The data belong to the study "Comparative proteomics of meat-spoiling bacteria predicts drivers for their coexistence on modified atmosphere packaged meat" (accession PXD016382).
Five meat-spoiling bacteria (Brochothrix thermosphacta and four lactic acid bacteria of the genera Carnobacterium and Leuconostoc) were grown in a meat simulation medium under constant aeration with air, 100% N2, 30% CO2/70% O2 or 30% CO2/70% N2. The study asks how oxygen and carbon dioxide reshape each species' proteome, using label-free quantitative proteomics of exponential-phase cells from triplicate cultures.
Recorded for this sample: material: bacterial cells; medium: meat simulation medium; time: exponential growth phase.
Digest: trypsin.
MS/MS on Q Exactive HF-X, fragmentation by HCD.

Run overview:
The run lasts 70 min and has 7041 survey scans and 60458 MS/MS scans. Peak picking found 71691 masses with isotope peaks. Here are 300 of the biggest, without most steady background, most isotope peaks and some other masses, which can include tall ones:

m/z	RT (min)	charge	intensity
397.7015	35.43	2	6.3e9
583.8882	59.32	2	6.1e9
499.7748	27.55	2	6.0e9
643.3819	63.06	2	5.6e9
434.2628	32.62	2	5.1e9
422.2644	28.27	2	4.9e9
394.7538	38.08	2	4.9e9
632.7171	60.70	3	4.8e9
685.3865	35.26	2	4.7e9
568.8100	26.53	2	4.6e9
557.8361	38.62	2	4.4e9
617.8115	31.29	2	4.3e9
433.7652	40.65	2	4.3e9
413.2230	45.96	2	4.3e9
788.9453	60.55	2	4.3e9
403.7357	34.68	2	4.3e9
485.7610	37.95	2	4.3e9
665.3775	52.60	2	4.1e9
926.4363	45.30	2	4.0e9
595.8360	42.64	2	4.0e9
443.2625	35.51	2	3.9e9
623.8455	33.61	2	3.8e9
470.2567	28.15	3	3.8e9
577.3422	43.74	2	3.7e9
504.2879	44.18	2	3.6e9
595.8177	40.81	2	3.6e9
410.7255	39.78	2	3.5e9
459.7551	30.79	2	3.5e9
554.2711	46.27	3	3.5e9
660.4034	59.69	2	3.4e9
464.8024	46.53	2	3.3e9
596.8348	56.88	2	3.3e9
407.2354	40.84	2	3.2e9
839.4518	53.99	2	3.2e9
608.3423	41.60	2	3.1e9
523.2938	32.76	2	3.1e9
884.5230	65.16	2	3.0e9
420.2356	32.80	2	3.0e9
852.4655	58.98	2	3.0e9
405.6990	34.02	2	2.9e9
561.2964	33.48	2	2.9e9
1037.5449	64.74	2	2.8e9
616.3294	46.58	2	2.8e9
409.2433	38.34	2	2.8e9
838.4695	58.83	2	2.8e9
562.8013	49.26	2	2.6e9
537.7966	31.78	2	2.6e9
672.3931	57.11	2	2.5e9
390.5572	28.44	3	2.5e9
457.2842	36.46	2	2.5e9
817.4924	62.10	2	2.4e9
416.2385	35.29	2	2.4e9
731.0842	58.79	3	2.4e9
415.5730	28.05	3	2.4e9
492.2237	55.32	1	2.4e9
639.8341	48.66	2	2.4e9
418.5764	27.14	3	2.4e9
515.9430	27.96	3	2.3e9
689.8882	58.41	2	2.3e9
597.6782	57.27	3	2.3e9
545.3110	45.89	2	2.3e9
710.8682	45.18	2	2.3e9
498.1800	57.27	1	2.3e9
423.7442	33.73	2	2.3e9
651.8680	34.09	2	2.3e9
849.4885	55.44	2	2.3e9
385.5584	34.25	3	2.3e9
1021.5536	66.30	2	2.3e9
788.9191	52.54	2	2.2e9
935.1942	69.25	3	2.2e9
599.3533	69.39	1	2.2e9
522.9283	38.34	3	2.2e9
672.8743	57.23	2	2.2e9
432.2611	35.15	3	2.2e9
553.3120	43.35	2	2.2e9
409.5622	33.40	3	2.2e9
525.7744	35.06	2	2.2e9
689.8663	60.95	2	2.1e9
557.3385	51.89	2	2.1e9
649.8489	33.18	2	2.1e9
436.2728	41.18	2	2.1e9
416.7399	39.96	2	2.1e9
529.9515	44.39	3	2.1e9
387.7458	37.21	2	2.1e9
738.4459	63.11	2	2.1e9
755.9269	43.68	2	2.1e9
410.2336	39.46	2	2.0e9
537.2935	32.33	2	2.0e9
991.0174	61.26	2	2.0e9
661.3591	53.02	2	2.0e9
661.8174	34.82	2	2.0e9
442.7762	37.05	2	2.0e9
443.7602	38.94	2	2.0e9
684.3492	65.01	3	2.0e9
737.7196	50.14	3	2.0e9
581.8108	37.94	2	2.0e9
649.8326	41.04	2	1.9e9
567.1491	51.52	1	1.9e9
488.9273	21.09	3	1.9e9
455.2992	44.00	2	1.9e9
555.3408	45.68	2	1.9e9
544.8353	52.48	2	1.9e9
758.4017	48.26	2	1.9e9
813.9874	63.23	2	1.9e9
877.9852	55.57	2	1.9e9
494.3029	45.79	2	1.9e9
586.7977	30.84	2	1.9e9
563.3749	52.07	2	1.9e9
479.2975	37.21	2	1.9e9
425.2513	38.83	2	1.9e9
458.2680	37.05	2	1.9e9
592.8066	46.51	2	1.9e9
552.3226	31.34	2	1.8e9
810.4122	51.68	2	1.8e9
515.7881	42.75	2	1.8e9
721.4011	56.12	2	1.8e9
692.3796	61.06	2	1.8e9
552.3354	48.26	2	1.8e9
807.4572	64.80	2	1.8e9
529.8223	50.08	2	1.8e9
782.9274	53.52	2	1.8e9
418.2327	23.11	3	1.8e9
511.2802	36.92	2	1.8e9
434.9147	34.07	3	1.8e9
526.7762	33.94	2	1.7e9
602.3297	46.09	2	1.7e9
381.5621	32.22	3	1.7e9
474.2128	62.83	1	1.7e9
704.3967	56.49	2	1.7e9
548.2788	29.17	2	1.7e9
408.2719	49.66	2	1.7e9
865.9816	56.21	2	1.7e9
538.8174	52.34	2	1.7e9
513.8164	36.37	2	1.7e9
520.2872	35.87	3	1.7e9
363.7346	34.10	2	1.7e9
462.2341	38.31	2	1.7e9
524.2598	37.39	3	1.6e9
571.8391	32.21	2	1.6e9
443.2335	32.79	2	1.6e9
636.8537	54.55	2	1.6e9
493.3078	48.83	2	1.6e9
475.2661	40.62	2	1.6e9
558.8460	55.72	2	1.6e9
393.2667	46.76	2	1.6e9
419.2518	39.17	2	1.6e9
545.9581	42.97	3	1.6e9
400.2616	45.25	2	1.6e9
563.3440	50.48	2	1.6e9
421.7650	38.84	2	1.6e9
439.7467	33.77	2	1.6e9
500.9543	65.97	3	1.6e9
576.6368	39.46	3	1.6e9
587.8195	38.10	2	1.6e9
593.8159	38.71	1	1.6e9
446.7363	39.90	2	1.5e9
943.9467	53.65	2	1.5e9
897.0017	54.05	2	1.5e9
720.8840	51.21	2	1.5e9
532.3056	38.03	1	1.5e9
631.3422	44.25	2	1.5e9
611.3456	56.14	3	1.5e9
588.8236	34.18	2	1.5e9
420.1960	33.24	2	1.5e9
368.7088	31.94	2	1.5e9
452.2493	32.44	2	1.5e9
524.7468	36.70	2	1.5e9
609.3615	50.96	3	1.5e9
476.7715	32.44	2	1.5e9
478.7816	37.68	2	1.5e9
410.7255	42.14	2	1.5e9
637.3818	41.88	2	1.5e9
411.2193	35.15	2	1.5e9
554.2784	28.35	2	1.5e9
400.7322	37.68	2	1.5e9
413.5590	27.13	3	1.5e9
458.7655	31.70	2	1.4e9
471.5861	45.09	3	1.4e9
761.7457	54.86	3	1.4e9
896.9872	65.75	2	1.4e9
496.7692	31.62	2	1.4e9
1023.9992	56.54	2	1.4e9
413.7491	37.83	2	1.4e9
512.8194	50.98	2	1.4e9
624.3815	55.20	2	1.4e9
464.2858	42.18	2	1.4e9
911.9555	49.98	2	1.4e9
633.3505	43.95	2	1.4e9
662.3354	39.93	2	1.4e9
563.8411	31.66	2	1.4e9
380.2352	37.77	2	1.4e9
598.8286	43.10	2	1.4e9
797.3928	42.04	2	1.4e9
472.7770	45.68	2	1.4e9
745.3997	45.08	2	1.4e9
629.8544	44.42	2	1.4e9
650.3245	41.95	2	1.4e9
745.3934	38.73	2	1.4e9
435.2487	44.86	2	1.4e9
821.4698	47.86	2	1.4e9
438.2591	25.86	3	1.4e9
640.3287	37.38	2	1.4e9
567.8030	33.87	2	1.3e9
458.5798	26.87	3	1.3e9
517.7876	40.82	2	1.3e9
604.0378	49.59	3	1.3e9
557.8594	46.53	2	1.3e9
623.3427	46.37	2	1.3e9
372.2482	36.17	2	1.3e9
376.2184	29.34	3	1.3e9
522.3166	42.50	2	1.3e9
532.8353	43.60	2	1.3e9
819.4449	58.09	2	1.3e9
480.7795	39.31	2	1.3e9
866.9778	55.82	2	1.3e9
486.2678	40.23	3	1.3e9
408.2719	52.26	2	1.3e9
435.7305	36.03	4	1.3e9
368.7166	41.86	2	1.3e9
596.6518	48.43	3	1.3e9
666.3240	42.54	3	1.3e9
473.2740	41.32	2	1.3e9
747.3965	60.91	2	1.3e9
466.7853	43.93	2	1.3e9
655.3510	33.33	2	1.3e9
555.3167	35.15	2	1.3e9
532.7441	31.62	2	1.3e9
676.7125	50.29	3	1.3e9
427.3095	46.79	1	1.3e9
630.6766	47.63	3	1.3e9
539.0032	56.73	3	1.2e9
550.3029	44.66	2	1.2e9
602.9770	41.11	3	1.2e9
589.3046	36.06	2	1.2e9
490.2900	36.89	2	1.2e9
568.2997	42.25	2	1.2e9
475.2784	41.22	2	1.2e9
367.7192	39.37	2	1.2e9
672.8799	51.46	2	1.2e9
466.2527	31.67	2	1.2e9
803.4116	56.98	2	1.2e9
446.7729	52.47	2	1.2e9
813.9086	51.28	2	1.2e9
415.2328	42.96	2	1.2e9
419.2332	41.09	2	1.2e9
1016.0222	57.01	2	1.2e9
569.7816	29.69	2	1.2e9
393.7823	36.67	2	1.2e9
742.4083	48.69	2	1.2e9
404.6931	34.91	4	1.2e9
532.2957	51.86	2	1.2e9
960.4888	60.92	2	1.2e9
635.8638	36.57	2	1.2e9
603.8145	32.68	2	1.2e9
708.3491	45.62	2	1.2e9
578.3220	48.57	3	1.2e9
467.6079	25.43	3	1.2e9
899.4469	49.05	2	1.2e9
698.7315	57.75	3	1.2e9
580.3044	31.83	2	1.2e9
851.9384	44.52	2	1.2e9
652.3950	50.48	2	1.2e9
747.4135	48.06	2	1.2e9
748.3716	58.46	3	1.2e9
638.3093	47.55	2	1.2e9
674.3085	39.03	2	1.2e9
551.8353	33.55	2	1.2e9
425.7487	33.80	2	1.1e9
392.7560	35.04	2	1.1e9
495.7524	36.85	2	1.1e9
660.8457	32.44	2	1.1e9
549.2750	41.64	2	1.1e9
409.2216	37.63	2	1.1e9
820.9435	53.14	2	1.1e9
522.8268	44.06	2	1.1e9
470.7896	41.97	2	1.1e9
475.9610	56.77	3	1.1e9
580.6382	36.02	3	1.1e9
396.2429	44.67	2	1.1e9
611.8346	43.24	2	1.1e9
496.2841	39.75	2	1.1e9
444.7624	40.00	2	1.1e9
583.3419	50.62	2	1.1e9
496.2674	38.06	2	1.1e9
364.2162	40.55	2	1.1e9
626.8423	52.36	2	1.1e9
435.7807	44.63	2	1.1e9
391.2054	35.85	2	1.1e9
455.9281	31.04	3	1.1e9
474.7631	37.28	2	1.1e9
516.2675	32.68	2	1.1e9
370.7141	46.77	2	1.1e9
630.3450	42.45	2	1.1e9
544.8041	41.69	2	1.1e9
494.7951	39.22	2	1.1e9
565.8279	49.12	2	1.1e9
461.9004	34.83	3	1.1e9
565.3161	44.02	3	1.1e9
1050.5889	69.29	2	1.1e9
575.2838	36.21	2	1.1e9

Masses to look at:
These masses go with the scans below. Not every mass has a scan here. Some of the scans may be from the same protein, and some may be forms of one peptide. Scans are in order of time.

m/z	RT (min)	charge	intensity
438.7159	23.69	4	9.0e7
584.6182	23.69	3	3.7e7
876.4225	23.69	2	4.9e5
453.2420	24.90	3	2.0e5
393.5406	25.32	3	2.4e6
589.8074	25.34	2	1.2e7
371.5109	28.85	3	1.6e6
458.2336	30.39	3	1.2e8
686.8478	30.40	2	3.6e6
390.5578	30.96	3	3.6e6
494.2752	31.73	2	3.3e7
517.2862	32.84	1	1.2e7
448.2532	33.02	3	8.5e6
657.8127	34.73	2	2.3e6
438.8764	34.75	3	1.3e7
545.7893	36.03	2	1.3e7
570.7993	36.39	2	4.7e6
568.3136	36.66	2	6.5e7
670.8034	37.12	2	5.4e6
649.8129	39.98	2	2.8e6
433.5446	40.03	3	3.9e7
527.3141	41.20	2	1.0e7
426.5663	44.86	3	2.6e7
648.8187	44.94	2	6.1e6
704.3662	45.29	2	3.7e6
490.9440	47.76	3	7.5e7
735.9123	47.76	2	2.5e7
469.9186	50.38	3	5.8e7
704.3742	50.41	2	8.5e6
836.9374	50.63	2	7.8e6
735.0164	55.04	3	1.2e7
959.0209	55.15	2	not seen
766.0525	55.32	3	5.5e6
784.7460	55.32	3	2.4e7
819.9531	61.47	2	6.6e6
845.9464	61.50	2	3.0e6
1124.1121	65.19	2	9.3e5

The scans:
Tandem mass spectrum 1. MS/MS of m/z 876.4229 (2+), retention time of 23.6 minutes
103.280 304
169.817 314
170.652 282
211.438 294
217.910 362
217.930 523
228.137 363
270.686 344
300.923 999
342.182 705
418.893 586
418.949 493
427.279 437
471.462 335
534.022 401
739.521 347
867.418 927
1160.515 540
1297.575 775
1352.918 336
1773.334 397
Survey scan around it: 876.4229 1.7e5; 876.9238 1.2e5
Best hit: LNNIHTSGHGGMEEQK (prob. 90%)
Protein: Ribonuclease J (rnjA, A0A1D2KE14)
Ions assigned:
mz,ion
1160.52,y11
1297.58,y12
228.14,b2
342.18,b3
867.42,parent-H2O^2+

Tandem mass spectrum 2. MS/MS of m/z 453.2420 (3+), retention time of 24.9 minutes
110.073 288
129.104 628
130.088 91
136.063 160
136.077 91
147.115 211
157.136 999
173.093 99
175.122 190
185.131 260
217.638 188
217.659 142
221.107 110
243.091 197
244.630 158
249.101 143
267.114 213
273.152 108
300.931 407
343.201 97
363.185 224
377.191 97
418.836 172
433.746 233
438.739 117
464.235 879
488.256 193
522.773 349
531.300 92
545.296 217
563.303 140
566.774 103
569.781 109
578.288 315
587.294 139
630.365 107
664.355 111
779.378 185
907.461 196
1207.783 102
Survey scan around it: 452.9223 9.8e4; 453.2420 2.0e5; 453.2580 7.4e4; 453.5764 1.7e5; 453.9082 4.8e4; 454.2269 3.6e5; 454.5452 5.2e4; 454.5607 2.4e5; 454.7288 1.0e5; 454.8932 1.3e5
Best hit: AIEHKDTVTMGR (prob. 99%)
Protein: Adenylosuccinate lyase (CNY62_09015, A0A1D2LXH2)
Ions assigned:
mz,ion
175.12,y1
363.19,y3
464.24,y4
563.30,y5
664.36,y6
779.38,y7
907.46,y8
522.77,y9^2+
587.29,y10^2+
185.13,b2
545.30,y5-H2O
273.15,y5-H2O^2+
578.29,y10-H2O^2+
438.74,b8-H2O^2+
157.14,a2
249.10,internal-EH-H2O
267.11,internal-EH
110.07,immonium H

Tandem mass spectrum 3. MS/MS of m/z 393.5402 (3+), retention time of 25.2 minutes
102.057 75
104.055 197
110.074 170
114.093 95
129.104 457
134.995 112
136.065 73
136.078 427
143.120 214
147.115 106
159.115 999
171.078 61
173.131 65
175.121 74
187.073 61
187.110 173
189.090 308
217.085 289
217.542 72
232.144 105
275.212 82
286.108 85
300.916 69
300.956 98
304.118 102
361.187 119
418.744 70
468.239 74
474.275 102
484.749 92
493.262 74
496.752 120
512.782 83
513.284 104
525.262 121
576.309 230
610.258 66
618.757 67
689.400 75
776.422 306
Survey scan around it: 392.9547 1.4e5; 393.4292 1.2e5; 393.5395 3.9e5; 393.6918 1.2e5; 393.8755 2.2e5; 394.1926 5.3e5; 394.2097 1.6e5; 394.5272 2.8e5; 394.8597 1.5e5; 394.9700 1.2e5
Best hit: SVSESLGDEKK (prob. 99%)
Protein: Adenylosuccinate lyase (CNY62_09015, A0A1D2LXH2)
Ions assigned:
mz,ion
147.12,y1
275.21,y2
576.31,y5
689.40,y6
776.42,y7
496.75,y9^2+
187.11,b2
129.10,y1-H2O
159.12,a2
286.11,internal-SES-H2O
304.12,internal-SES
102.06,immonium E

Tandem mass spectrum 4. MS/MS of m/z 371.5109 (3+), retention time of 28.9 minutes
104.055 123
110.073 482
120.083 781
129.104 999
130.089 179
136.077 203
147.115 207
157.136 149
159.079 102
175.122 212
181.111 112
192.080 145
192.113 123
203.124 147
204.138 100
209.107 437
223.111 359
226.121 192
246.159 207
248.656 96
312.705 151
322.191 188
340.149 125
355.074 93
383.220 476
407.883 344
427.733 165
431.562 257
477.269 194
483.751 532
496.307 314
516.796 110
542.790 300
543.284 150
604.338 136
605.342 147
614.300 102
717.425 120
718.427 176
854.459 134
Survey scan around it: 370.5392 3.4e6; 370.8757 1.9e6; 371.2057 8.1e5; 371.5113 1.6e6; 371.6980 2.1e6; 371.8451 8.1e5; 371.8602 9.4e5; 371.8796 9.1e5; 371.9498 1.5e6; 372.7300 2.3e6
Best hit: unknown

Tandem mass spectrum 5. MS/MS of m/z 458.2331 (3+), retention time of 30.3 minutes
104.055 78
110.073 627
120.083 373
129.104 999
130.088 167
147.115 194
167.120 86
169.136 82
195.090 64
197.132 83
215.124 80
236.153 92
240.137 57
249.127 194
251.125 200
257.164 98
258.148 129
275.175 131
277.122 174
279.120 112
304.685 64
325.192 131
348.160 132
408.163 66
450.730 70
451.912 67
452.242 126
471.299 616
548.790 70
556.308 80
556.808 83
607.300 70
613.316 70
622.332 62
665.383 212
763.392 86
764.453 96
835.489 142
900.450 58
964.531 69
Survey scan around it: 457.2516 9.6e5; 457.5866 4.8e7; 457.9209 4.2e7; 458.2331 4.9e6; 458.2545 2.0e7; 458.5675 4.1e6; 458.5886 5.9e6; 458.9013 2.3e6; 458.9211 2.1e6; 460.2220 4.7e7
Best hit: FEHAAHTVEFGK (prob. 60%)
Protein: Adenylosuccinate lyase (CNY62_09015, A0A1D2LXH2), if the peptide is right
Ions assigned:
mz,ion
147.12,y1
548.79,y10^2+
277.12,b2
130.09,y1-NH3
249.13,a2
110.07,immonium H
120.08,immonium F

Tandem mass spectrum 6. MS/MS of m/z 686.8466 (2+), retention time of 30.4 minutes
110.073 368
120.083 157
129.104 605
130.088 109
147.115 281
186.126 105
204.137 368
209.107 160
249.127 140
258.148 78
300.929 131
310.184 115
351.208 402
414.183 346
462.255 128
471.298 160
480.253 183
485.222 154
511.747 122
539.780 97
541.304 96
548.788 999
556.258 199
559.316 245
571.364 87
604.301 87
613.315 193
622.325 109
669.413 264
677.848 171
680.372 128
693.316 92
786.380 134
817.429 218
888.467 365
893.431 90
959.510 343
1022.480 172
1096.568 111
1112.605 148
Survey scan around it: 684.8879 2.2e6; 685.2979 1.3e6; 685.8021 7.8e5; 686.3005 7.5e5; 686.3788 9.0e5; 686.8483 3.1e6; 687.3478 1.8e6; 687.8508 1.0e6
Best hit: FEHAAHTVEFGK (prob. 99%)
Protein: Adenylosuccinate lyase (CNY62_09015, A0A1D2LXH2)
Ions assigned:
mz,ion
147.12,y1
204.14,y2
351.21,y3
480.25,y4
680.37,y6
817.43,y7
888.47,y8
959.51,y9
1096.57,y10
548.79,y10^2+
613.32,y11^2+
414.18,b3
485.22,b4
556.26,b5
693.32,b6
893.43,b8
1022.48,b9
511.75,b9^2+
129.10,y1-H2O
130.09,y1-NH3
186.13,y2-H2O
539.78,y10-H2O^2+
604.30,y11-H2O^2+
249.13,a2
209.11,internal-HA
110.07,immonium H
120.08,immonium F

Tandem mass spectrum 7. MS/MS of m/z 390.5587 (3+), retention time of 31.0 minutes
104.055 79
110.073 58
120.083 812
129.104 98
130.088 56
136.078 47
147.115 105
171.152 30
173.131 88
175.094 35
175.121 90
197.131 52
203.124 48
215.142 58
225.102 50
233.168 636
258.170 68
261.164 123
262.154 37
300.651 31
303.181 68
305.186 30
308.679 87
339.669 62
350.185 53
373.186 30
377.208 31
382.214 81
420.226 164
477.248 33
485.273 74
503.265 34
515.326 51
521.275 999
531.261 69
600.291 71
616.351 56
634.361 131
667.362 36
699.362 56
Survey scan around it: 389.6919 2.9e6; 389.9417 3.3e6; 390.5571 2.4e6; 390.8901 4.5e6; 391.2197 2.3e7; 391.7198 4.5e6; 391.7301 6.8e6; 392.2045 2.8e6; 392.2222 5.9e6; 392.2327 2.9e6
Best hit: no reliable match

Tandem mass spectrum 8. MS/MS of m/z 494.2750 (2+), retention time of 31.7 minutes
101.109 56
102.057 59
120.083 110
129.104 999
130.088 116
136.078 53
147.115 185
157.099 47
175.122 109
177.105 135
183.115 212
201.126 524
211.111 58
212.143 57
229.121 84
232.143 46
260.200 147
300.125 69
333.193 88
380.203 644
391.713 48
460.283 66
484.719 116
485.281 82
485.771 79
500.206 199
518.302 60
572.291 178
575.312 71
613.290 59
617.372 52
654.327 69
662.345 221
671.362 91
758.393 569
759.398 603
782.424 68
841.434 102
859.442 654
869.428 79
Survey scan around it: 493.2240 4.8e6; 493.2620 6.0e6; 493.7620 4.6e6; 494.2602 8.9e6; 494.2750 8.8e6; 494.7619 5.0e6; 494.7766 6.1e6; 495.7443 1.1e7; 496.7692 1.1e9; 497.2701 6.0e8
Best hit: KTSVSFYR (prob. 99%)
Protein: Ribonuclease J (rnjA, A0A1D2KE14)
Ions assigned:
mz,ion
175.12,y1
572.29,y4
671.36,y5
758.39,y6
859.44,y7
841.43,y7-H2O
212.14,b2-H2O
485.28,b5-H2O
101.11,a1
120.08,immonium F
136.08,immonium Y
Probable co-eluting peptide: EVPSDAEIK/2 at m/z 494.26, with y1 147.12, b2 229.12, y2 260.20, y4 460.28, y5 575.31, y6 662.35, y7 759.40

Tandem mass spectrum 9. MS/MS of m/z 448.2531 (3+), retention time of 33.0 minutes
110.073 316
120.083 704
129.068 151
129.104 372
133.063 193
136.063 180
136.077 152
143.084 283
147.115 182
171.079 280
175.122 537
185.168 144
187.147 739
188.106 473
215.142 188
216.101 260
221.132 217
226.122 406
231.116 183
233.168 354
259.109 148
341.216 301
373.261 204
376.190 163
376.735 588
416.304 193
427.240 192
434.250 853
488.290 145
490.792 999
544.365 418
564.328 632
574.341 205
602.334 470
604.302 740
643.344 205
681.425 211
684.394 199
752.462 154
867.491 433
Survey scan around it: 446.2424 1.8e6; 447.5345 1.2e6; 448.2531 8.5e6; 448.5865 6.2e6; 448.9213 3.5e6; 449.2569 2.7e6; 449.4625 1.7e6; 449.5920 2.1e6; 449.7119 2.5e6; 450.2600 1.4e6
Best hit: NTFIDAHQIKR (prob. 99%)
Protein: Ribonuclease J (rnjA, A0A1D2KE14)
Ions assigned:
mz,ion
175.12,y1
416.30,y3
544.37,y4
681.43,y5
341.22,y5^2+
752.46,y6
376.74,y6^2+
867.49,y7
434.25,y7^2+
490.79,y8^2+
564.33,y9^2+
216.10,b2
188.11,a2
376.19,internal-FID
110.07,immonium H
120.08,immonium F

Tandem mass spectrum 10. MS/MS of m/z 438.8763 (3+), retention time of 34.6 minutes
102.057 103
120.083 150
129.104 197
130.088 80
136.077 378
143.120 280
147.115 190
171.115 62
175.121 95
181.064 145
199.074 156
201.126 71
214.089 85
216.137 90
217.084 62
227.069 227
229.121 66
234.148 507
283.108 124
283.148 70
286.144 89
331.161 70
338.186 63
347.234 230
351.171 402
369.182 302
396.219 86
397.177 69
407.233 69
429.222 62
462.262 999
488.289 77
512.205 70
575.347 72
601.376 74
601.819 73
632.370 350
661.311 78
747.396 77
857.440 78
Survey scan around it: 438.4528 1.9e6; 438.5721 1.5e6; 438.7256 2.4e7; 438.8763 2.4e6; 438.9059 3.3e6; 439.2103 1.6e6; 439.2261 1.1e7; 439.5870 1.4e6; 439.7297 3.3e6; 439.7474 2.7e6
Best hit: YFM[+15.9949]PVHGEYR (prob. 90%)
Protein: Ribonuclease J (rnjA, A0A1D2KE14)
Ions assigned:
mz,ion
175.12,y1
338.19,y2
661.31,y5
331.16,y5^2+
857.44,y7
429.22,y7^2+
283.15,a2
102.06,immonium E
120.08,immonium F
136.08,immonium Y

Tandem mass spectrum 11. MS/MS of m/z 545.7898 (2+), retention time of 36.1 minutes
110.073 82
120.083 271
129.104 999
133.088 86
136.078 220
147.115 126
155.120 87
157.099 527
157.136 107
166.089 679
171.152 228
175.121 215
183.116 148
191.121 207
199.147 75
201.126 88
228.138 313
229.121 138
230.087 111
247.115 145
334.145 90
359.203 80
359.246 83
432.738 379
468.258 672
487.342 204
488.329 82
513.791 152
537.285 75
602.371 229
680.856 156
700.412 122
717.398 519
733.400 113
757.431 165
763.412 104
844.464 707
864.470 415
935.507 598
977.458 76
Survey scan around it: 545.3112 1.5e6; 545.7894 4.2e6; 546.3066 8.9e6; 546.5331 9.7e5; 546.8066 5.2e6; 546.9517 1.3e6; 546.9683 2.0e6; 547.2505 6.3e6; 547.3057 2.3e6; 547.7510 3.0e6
Best hit: VM[+15.9949]SGPDIISR (prob. 90%)
Protein: Ribonuclease J (rnjA, A0A1D2KE14)
Ions assigned:
mz,ion
175.12,y1
488.33,y4
700.41,y6
757.43,y7
844.46,y8
247.12,b2
334.15,b3
183.12,b2-CH4SO
513.79,parent-CH4SO^2+
Probable co-eluting peptide: GVAFDDKIAR/2 at m/z 546.30, with b2 157.10, b3 228.14, y3 359.25, y4 487.34, y5 602.37, y6 717.40, y7 864.47, y8 935.51

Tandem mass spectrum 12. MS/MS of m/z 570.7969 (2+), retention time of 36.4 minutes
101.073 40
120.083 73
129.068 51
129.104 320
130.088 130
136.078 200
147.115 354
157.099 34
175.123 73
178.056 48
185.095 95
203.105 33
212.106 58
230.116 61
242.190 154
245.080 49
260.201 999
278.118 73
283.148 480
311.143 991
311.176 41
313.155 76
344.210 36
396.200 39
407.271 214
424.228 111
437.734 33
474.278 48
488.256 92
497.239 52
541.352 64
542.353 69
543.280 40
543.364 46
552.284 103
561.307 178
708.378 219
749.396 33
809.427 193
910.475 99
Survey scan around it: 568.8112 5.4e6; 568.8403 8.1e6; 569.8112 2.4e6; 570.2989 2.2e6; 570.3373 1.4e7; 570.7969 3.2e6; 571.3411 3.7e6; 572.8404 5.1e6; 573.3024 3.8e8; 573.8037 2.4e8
Best hit: no peptide assigned

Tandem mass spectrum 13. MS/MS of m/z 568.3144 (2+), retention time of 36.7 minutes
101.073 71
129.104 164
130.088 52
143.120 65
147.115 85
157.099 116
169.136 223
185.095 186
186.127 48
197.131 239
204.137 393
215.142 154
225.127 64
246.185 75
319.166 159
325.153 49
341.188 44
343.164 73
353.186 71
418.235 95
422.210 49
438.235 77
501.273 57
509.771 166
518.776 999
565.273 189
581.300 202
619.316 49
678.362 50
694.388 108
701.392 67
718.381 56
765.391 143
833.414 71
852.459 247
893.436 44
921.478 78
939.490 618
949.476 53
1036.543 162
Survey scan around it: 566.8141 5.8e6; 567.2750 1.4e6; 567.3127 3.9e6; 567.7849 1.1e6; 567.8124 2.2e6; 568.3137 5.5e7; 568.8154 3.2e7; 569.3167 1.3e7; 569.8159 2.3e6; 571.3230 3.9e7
Best hit: VPSGTIYVDGK (prob. 99%)
Protein: Ribonuclease J (rnjA, A0A1D2KE14)
Ions assigned:
mz,ion
147.12,y1
204.14,y2
319.17,y3
418.24,y4
581.30,y5
694.39,y6
852.46,y8
939.49,y9
1036.54,y10
518.78,y10^2+
197.13,b2
341.19,b4
718.38,b7
129.10,y1-H2O
130.09,y1-NH3
186.13,y2-H2O
921.48,y9-H2O
509.77,y10-H2O^2+
169.14,a2
157.10,internal-PS-CO
185.10,internal-PS
215.14,internal-TI
343.16,internal-PSGT
619.32,internal-PSGTIY

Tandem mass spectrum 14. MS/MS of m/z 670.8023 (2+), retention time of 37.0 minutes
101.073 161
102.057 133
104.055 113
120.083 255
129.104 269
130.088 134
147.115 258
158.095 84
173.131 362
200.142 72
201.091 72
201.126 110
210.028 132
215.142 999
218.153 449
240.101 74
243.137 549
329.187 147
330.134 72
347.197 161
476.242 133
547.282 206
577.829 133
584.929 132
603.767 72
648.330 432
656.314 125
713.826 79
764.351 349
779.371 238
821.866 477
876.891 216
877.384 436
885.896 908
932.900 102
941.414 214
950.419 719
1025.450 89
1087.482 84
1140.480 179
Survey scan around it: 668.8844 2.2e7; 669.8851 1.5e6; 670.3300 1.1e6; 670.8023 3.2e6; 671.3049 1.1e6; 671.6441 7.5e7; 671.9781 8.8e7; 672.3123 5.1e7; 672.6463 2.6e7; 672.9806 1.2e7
Best hit: TVDGPDDYATMR (prob. 60%)
Protein: UvrABC system protein C (uvrC, A0A1D2JQY3), if the peptide is right
Ions assigned:
mz,ion
1025.45,y9
1140.48,y10
201.13,b2
158.10,y1-NH3
950.42,y8-H2O
173.13,a2
104.06,immonium M

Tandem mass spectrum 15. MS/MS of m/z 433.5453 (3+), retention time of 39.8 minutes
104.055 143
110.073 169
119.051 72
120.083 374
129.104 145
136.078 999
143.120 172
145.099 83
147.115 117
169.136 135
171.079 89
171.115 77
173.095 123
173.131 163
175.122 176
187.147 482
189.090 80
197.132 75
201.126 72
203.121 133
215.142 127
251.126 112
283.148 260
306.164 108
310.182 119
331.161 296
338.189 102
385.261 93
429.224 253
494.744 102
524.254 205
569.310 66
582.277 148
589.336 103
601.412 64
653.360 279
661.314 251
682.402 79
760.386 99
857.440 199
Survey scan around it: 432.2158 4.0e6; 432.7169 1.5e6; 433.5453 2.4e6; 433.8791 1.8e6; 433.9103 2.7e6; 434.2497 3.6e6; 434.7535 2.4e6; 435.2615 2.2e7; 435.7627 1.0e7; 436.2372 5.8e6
Relative to scan 10, the neutral mass is about 15.99 Da lighter. Recurring here: scan 10's y1, y2, y5, y5^2+, y7 and y7^2+.
Best hit: YFMPVHGEYR (prob. 99%)
Protein: Ribonuclease J (rnjA, A0A1D2KE14)
Ions assigned:
mz,ion
175.12,y1
338.19,y2
524.25,y4
661.31,y5
331.16,y5^2+
760.39,y6
857.44,y7
429.22,y7^2+
494.74,y8^2+
283.15,a2
169.14,internal-PV-CO
197.13,internal-PV
104.06,immonium M
110.07,immonium H
120.08,immonium F
136.08,immonium Y

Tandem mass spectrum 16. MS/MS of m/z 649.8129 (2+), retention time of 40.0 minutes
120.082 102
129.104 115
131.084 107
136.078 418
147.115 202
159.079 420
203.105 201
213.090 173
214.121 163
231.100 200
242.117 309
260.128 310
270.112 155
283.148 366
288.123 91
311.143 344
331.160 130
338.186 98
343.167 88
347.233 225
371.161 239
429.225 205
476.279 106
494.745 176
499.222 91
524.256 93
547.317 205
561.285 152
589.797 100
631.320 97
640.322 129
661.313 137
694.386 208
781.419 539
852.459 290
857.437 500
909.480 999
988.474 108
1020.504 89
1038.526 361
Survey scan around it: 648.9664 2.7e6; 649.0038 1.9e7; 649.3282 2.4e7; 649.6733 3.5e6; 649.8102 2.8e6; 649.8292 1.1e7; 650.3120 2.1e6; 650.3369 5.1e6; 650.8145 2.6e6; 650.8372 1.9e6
Same neutral mass as scan 15, at another charge and at about the same time. The peaks in common include scan 15's y2, y4, y5, y5^2+, y7, y7^2+ and y8^2+.
Best hit: YFMPVHGEYR (prob. 99%)
Protein: Ribonuclease J (rnjA, A0A1D2KE14)
Ions assigned:
mz,ion
338.19,y2
524.26,y4
661.31,y5
331.16,y5^2+
857.44,y7
429.23,y7^2+
988.47,y8
494.75,y8^2+
311.14,b2
283.15,a2
120.08,immonium F
136.08,immonium Y
Probable co-eluting peptide: TGTEGASFAESIK/2 at m/z 649.33, with y1 147.12, b2 159.08, b3 260.13, y3 347.23, y4 476.28, y5 547.32, y6 694.39, y7 781.42, y8 852.46, y9 909.48, y10 1038.53

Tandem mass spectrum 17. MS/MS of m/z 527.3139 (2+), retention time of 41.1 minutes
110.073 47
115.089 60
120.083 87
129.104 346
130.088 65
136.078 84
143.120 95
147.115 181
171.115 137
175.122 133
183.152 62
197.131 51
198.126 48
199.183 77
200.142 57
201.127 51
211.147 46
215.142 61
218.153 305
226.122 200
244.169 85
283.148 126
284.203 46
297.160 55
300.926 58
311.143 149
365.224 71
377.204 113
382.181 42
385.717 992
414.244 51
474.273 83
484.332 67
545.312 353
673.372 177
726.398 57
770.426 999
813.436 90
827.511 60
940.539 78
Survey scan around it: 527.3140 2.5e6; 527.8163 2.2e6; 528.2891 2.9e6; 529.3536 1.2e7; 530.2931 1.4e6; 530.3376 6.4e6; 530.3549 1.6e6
Best hit: IGIPQAAVER (prob. 99%)
Protein: UvrABC system protein C (uvrC, A0A1D2JQY3)
Ions assigned:
mz,ion
175.12,y1
474.27,y4
545.31,y5
673.37,y6
770.43,y7
385.72,y7^2+
940.54,y9
171.12,b2
284.20,b3
377.20,y7-NH3^2+
143.12,a2
183.15,internal-IP-CO
198.13,internal-PQ-CO
211.15,internal-IP
226.12,internal-PQ
297.16,internal-PQA

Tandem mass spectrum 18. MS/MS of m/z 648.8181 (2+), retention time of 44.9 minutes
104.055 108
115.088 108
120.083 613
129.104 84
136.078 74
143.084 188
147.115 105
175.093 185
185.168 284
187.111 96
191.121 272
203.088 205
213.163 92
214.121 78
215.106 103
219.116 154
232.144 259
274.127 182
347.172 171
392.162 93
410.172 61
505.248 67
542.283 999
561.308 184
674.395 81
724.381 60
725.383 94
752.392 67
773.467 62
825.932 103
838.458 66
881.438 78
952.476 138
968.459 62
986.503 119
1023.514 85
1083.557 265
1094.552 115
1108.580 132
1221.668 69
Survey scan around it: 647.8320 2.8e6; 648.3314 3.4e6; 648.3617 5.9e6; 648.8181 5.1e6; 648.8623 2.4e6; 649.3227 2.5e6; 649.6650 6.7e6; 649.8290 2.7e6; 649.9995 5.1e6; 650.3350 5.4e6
Best hit: MAAAAETLDFEK (prob. 99%)
Protein: UvrABC system protein C (uvrC, A0A1D2JQY3)
Ions assigned:
mz,ion
147.12,y1
752.39,y6
881.44,y7
952.48,y8
1023.51,y9
1094.55,y10
203.09,b2
274.13,b3
129.10,y1-H2O
175.09,a2
214.12,internal-AAA
104.06,immonium M
120.08,immonium F

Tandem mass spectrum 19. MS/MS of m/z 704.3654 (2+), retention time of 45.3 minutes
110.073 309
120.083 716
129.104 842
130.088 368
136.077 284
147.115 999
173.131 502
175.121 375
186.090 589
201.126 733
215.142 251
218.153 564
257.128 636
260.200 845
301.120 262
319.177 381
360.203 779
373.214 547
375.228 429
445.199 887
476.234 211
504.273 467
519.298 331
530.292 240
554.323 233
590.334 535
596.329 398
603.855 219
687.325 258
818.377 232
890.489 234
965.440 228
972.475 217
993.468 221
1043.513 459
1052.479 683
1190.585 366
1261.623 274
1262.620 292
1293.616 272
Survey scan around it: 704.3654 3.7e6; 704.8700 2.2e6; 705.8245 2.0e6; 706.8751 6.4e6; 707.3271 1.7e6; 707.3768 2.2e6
Best hit: SEIREVEEAFAK (prob. 90%)
Protein: Adenylosuccinate lyase (CNY62_09015, A0A1D2LXH2)
Ions assigned:
mz,ion
147.12,y1
218.15,y2
596.33,y10^2+
972.48,b8
1043.51,b9
1190.59,b10
1261.62,b11
129.10,y1-H2O
130.09,y1-NH3
201.13,y2-NH3
120.08,immonium F
1262.62,b11 13C

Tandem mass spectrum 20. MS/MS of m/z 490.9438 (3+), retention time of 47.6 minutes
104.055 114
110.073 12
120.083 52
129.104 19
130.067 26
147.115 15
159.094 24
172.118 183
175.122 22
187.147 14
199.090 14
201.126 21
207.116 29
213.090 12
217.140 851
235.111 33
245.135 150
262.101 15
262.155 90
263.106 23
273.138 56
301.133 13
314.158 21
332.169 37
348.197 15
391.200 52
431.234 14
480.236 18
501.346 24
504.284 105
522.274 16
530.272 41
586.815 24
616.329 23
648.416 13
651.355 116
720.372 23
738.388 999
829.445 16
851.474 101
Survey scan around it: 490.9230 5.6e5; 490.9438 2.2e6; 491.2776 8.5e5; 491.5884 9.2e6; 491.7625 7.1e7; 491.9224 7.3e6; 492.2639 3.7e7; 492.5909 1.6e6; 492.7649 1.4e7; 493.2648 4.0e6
Best hit: TTHSIPDAFGVVVK (prob. 60%)
Protein: Ribonuclease J (rnjA, A0A1D2KE14), if the peptide is right
Ions assigned:
mz,ion
147.12,y1
501.35,y5
648.42,y6
522.27,b5-H2O
110.07,immonium H
120.08,immonium F

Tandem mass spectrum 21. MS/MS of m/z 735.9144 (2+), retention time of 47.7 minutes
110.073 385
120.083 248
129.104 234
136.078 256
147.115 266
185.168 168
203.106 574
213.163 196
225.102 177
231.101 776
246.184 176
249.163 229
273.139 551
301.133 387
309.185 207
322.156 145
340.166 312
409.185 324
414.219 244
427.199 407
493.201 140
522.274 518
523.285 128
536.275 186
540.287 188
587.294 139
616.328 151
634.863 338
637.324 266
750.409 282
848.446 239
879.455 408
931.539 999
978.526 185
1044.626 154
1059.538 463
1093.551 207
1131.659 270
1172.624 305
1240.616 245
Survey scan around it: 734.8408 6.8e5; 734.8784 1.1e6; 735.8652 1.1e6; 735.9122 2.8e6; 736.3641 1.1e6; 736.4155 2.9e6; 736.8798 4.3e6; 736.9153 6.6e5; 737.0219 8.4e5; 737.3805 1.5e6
Best hit: TTHSIPDAFGVVVK (prob. 99%)
Protein: Ribonuclease J (rnjA, A0A1D2KE14)
Ions assigned:
mz,ion
147.12,y1
246.18,y2
931.54,y9
1044.63,y10
1131.66,y11
634.86,y12^2+
203.11,b2
340.17,b3
427.20,b4
540.29,b5
129.10,y1-H2O
322.16,b3-H2O
409.19,b4-H2O
522.27,b5-H2O
225.10,internal-HS
587.29,internal-PDAFGV
110.07,immonium H
120.08,immonium F
Probable co-eluting peptide: TEFDVELTSAGSSK/2 at m/z 735.86, with b2 231.10, b4 493.20, y6 536.28, y7 637.32, y8 750.41, y9 879.46, y10 978.53, y11 1093.55, y12 1240.62

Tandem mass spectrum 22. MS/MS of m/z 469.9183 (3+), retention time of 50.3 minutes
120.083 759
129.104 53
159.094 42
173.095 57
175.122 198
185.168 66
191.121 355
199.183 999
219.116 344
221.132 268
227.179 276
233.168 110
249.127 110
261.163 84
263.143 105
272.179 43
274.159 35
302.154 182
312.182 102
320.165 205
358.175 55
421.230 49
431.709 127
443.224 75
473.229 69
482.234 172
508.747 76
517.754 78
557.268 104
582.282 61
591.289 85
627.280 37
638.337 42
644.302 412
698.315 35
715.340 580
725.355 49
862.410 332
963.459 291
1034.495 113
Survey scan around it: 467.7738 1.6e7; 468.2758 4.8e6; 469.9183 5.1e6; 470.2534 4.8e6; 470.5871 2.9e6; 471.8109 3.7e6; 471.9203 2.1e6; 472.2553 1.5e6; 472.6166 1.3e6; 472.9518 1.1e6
Best hit: IIFATFASNMHR (prob. 99%)
Protein: Ribonuclease J (rnjA, A0A1D2KE14)
Ions assigned:
mz,ion
175.12,y1
312.18,y2
443.22,y3
557.27,y4
644.30,y5
715.34,y6
358.18,y6^2+
862.41,y7
431.71,y7^2+
963.46,y8
482.23,y8^2+
1034.50,y9
517.75,y9^2+
591.29,y10^2+
227.18,b2
627.28,y5-NH3
698.32,y6-NH3
473.23,y8-H2O^2+
508.75,y9-H2O^2+
582.28,y10-H2O^2+
199.18,a2
173.10,internal-AT
191.12,internal-FA-CO
219.12,internal-FA
221.13,internal-TF-CO
233.17,internal-IF-CO
249.13,internal-TF
261.16,internal-IF
302.15,internal-FAT-H2O
320.17,internal-FAT
120.08,immonium F

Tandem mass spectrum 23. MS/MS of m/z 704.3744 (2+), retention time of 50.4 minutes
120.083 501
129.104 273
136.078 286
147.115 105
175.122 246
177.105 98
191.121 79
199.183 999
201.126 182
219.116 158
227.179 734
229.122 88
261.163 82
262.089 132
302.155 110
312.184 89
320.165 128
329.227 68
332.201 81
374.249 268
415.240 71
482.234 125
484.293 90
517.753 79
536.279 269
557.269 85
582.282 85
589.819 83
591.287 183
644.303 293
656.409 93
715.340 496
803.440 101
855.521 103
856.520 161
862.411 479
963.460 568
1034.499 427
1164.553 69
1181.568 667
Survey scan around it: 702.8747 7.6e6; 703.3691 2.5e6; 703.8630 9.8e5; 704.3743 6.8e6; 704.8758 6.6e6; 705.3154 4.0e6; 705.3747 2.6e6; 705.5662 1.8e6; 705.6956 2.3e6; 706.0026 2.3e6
The same neutral mass as scan 22, in a different charge state and at about the same time. The peaks in common include scan 22's y5, y6, y7, y8, y8^2+, y9, y9^2+ and y10^2+.
Best hit: IIFATFASNMHR (prob. 99%)
Protein: Ribonuclease J (rnjA, A0A1D2KE14)
Ions assigned:
mz,ion
175.12,y1
312.18,y2
557.27,y4
644.30,y5
715.34,y6
862.41,y7
963.46,y8
482.23,y8^2+
1034.50,y9
517.75,y9^2+
1181.57,y10
591.29,y10^2+
227.18,b2
374.25,b3
1164.55,y10-NH3
582.28,y10-H2O^2+
199.18,a2
191.12,internal-FA-CO
219.12,internal-FA
261.16,internal-IF
302.16,internal-FAT-H2O
320.17,internal-FAT
332.20,internal-IFA
120.08,immonium F

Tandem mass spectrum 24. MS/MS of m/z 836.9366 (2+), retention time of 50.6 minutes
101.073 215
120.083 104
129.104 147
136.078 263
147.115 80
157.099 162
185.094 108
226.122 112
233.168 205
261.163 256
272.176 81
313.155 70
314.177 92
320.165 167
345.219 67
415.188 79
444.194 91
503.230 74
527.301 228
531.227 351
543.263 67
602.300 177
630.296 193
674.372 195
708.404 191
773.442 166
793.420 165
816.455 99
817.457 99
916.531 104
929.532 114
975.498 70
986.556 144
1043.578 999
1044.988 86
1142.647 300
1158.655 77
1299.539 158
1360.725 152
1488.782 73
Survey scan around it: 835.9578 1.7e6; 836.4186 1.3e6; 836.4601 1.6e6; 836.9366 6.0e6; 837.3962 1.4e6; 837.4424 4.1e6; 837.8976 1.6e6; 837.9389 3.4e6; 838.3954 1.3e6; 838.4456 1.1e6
Best hit: unknown

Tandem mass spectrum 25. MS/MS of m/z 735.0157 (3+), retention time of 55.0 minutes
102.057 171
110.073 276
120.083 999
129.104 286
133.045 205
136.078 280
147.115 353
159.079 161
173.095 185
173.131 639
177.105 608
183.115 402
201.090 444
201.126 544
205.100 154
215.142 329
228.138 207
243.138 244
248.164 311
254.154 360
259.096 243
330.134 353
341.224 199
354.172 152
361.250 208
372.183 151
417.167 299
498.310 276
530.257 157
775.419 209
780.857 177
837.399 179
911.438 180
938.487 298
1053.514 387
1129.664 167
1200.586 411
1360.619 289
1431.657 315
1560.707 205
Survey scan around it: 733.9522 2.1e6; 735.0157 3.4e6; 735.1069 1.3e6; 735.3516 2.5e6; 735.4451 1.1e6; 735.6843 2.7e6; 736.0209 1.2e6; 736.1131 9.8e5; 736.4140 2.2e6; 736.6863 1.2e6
Best hit: LSAEEIEAC[+57.0215]FDYNYHLTK (prob. 99%)
Protein: Adenylosuccinate lyase (CNY62_09015, A0A1D2LXH2)
Ions assigned:
mz,ion
147.12,y1
248.16,y2
361.25,y3
498.31,y4
775.42,y6
938.49,y7
1053.51,y8
1200.59,y9
1360.62,y10
1431.66,y11
1560.71,y12
780.86,y12^2+
837.40,y13^2+
201.13,b2
530.26,b5
129.10,y1-H2O
183.12,b2-H2O
254.15,b3-H2O
173.13,a2
159.08,internal-SA
173.10,internal-AE-CO
201.09,internal-AE
215.14,internal-LT
243.14,internal-EI
259.10,internal-EE
330.13,internal-AEE
354.17,internal-EEI-H2O
372.18,internal-EEI
417.17,internal-SAEE
102.06,immonium E
110.07,immonium H
120.08,immonium F
133.05,immonium C(cam)
136.08,immonium Y

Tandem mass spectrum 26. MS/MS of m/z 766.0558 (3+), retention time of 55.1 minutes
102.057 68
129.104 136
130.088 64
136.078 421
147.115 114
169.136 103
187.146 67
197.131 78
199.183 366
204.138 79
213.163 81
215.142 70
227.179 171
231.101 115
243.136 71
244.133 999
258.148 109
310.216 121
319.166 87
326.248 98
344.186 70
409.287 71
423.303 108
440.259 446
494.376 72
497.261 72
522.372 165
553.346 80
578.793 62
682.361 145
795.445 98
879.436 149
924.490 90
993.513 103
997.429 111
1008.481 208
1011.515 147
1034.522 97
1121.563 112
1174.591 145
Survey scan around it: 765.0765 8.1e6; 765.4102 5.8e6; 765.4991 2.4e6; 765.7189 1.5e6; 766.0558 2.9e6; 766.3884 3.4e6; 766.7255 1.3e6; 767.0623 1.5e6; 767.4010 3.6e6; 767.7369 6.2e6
Best hit: RPALEDIESYLESC[+57.0215]DKIEK via the M+1 peak (prob. 90%)
Protein: Phage protein (CNY62_01480, A0A1D2LQH7)
Ions assigned:
mz,ion
147.12,y1
879.44,y7
1008.48,y8
1121.56,y9
682.36,b6
795.45,b7
924.49,b8
1011.52,b9
1174.59,b10
129.10,y1-H2O
130.09,y1-NH3
258.15,y2-H2O
993.51,b9-H2O
497.26,b9-H2O^2+
578.79,b10-H2O^2+
102.06,immonium E
136.08,immonium Y

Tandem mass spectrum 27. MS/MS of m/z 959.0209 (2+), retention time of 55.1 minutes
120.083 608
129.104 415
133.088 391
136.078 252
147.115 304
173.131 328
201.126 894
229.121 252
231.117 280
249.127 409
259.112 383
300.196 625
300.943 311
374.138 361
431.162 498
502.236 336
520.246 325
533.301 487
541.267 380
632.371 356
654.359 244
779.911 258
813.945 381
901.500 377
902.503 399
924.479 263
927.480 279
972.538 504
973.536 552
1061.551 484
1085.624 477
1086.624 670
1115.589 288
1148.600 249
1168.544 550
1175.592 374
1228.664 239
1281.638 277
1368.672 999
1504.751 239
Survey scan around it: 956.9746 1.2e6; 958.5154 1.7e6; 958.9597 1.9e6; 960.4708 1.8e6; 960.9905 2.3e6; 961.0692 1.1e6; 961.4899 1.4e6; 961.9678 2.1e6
Best hit: SLVIDTLNPYFYDKTK (prob. 90%)
Protein: Ribonuclease J (rnjA, A0A1D2KE14)
Ions assigned:
mz,ion
147.12,y1
654.36,y5
1061.55,y8
1175.59,y9
1504.75,y12
201.13,b2
300.20,b3
129.10,y1-H2O
173.13,a2
120.08,immonium F
136.08,immonium Y

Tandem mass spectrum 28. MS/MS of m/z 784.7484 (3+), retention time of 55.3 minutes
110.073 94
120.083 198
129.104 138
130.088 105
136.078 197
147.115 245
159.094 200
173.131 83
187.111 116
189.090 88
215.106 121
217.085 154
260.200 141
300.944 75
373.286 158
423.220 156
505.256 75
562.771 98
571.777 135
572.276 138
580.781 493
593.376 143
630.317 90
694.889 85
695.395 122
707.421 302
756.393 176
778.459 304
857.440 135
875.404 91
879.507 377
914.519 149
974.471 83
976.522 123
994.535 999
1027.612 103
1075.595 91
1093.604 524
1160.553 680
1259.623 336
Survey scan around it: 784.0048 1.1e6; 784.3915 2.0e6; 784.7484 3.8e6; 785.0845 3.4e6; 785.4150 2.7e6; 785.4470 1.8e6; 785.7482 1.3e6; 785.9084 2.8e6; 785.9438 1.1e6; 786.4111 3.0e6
Best hit: WVHYGLTSTDVVDTANGYLLK (prob. 99%)
Protein: Adenylosuccinate lyase (CNY62_09015, A0A1D2LXH2)
Ions assigned:
mz,ion
147.12,y1
260.20,y2
373.29,y3
593.38,y5
707.42,y6
778.46,y7
879.51,y8
994.54,y9
1093.60,y10
423.22,b3
756.39,b6
857.44,b7
1160.55,b10
580.78,b10^2+
1259.62,b11
630.32,b11^2+
129.10,y1-H2O
130.09,y1-NH3
976.52,y9-H2O
1075.60,y10-H2O
571.78,b10-H2O^2+
187.11,internal-DV-CO
189.09,internal-TS
215.11,internal-DV
217.09,internal-TD
110.07,immonium H
136.08,immonium Y
159.09,immonium W
572.28,b10-H2O^2+ 13C

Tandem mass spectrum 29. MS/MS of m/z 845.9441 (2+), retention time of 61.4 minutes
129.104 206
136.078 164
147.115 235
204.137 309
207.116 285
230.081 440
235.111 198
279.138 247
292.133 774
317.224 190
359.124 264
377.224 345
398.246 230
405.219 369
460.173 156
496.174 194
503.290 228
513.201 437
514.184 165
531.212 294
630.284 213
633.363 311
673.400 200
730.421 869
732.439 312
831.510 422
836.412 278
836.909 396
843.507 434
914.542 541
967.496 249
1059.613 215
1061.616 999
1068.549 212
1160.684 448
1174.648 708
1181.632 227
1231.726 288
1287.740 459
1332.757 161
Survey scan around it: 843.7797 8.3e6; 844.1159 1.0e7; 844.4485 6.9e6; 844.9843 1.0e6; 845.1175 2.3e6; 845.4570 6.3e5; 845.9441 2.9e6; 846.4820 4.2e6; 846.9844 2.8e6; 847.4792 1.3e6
Best hit: NN[+0.9840]ETAVFALGGLGEIGK (prob. 65%); else N[+0.9840]NETAVFALGGLGEIGK (prob. 30%)
Positional isomers that this scan does not fully resolve.
Protein: Ribonuclease J (rnjA, A0A1D2KE14)
Ions assigned, taking the likeliest candidate:
mz,ion
147.12,y1
204.14,y2
317.22,y3
503.29,y5
673.40,y7
730.42,y8
843.51,y9
914.54,y10
1061.62,y11
1160.68,y12
1231.73,y13
230.08,b2
359.12,b3
460.17,b4
531.21,b5
630.28,b6
129.10,y1-H2O
513.20,b5-H2O
514.18,b5-NH3

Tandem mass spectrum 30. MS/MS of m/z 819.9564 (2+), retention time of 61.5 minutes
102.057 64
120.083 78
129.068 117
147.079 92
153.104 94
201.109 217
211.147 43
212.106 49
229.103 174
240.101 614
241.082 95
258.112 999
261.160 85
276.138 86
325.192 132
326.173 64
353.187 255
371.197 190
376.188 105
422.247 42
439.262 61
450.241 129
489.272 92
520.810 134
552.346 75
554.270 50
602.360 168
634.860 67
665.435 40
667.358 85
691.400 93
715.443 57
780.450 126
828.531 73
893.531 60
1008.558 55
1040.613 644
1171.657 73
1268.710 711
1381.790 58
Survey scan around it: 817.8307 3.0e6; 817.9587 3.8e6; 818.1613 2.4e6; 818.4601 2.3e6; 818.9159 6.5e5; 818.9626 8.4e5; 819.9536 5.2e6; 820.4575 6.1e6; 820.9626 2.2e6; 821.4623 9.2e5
Best hit: EQLPMPDLILIDGGK (prob. 99%)
Protein: UvrABC system protein C (uvrC, A0A1D2JQY3)
Ions assigned:
mz,ion
261.16,y3
376.19,y4
489.27,y5
602.36,y6
715.44,y7
828.53,y8
1040.61,y10
520.81,y10^2+
1171.66,y11
1268.71,y12
634.86,y12^2+
1381.79,y13
691.40,y13^2+
258.11,b2
371.20,b3
240.10,b2-H2O
353.19,b3-H2O
450.24,b4-H2O
102.06,a1
201.11,internal-PM-CO
211.15,internal-LP
229.10,internal-PM
439.26,internal-PDLI
552.35,internal-PDLIL
554.27,internal-PMPDL
665.44,internal-PDLILI
667.36,internal-PMPDLI

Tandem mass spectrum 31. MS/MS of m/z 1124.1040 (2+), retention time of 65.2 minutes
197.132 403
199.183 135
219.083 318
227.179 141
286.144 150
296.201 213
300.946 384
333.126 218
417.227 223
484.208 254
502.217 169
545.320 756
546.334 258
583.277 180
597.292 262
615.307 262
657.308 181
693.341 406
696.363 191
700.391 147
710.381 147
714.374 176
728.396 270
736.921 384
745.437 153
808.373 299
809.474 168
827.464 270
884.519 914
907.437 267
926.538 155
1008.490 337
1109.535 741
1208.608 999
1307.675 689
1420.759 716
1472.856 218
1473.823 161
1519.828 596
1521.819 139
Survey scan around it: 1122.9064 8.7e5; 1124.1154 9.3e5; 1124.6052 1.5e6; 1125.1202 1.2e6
Best hit: ILSEDGIVLVVTTVDFENQR (prob. 90%)
Protein: Ribonuclease J (rnjA, A0A1D2KE14)
Ions assigned:
mz,ion
417.23,y3
693.34,y5
808.37,y6
907.44,y7
1008.49,y8
1109.54,y9
1208.61,y10
1307.68,y11
1420.76,y12
1519.83,y13
227.18,b2
615.31,b6
728.40,b7
827.46,b8
296.20,b3-H2O
597.29,b6-H2O
710.38,b7-H2O
199.18,a2
286.14,internal-DGI
Probable co-eluting peptide: M[+15.9949]ANPNIVEEVM[+15.9949]AAVSIPVMAK/2 at m/z 1123.58, with b2 219.08, b3 333.13, y5 545.32, b6 657.31, y7 745.44

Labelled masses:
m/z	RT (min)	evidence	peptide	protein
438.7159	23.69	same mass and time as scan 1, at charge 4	LNNIHTSGHGGMEEQK	rnjA
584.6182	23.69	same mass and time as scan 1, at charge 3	LNNIHTSGHGGMEEQK	rnjA
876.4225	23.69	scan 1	LNNIHTSGHGGMEEQK	rnjA
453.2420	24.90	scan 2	AIEHKDTVTMGR	Adenylosuccinate lyase (A0A1D2LXH2)
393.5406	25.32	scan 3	SVSESLGDEKK	Adenylosuccinate lyase (A0A1D2LXH2)
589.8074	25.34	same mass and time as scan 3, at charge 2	SVSESLGDEKK	Adenylosuccinate lyase (A0A1D2LXH2)
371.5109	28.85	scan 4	no label	-
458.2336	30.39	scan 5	FEHAAHTVEFGK (uncertain)	Adenylosuccinate lyase (A0A1D2LXH2), if the peptide is right
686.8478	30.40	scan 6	FEHAAHTVEFGK	Adenylosuccinate lyase (A0A1D2LXH2)
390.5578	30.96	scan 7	no label	-
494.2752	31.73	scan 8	KTSVSFYR	rnjA
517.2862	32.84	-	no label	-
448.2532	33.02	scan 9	NTFIDAHQIKR	rnjA
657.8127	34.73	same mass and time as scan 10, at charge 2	YFM[+15.9949]PVHGEYR	rnjA
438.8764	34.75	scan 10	YFM[+15.9949]PVHGEYR	rnjA
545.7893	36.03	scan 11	VM[+15.9949]SGPDIISR	rnjA
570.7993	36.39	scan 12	no label	-
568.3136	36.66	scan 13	VPSGTIYVDGK	rnjA
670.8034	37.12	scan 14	TVDGPDDYATMR (uncertain)	uvrC, if the peptide is right
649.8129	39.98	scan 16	YFMPVHGEYR	rnjA
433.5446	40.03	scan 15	YFMPVHGEYR	rnjA
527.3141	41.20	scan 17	IGIPQAAVER	uvrC
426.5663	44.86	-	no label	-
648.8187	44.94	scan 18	MAAAAETLDFEK	uvrC
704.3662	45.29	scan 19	SEIREVEEAFAK	Adenylosuccinate lyase (A0A1D2LXH2)
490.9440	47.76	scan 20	TTHSIPDAFGVVVK (uncertain)	rnjA, if the peptide is right
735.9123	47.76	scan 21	TTHSIPDAFGVVVK	rnjA
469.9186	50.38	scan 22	IIFATFASNMHR	rnjA
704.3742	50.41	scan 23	IIFATFASNMHR	rnjA
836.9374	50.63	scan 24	no label	-
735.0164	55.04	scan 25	LSAEEIEAC[+57.0215]FDYNYHLTK	Adenylosuccinate lyase (A0A1D2LXH2)
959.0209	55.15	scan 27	SLVIDTLNPYFYDKTK	rnjA
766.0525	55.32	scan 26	RPALEDIESYLESC[+57.0215]DKIEK via the M+1 peak	Phage protein (A0A1D2LQH7)
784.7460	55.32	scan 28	WVHYGLTSTDVVDTANGYLLK	Adenylosuccinate lyase (A0A1D2LXH2)
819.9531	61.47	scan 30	EQLPMPDLILIDGGK	uvrC
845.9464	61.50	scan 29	NN[+0.9840]ETAVFALGGLGEIGK (site uncertain)	rnjA
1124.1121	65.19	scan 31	ILSEDGIVLVVTTVDFENQR	rnjA

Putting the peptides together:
- Scans 1, 8, 9, 10, 11, 13, 15, 16, 21, 22, 23, 27, 29 and 31: 11 peptides of Ribonuclease J (rnjA, A0A1D2KE14). These scans cover residues 6-22, 132-153, 226-237, 277-287, 360-375, 385-394, 435-445, 460-489 and 529-544 of its 558 residues. Scan 20 may belong here too.
- Scans 2, 3, 6, 19, 25 and 28: 6 peptides of Adenylosuccinate lyase (CNY62_09015, A0A1D2LXH2). These scans cover residues 76-107, 128-139, 168-179, 246-257 and 403-420 of its 433 residues. Scan 5 may belong here too.
- Scans 17, 18 and 30: 3 peptides of UvrABC system protein C (uvrC, A0A1D2JQY3). These scans cover residues 206-217, 442-456 and 574-583 of its 590 residues. Scan 14 may belong here too.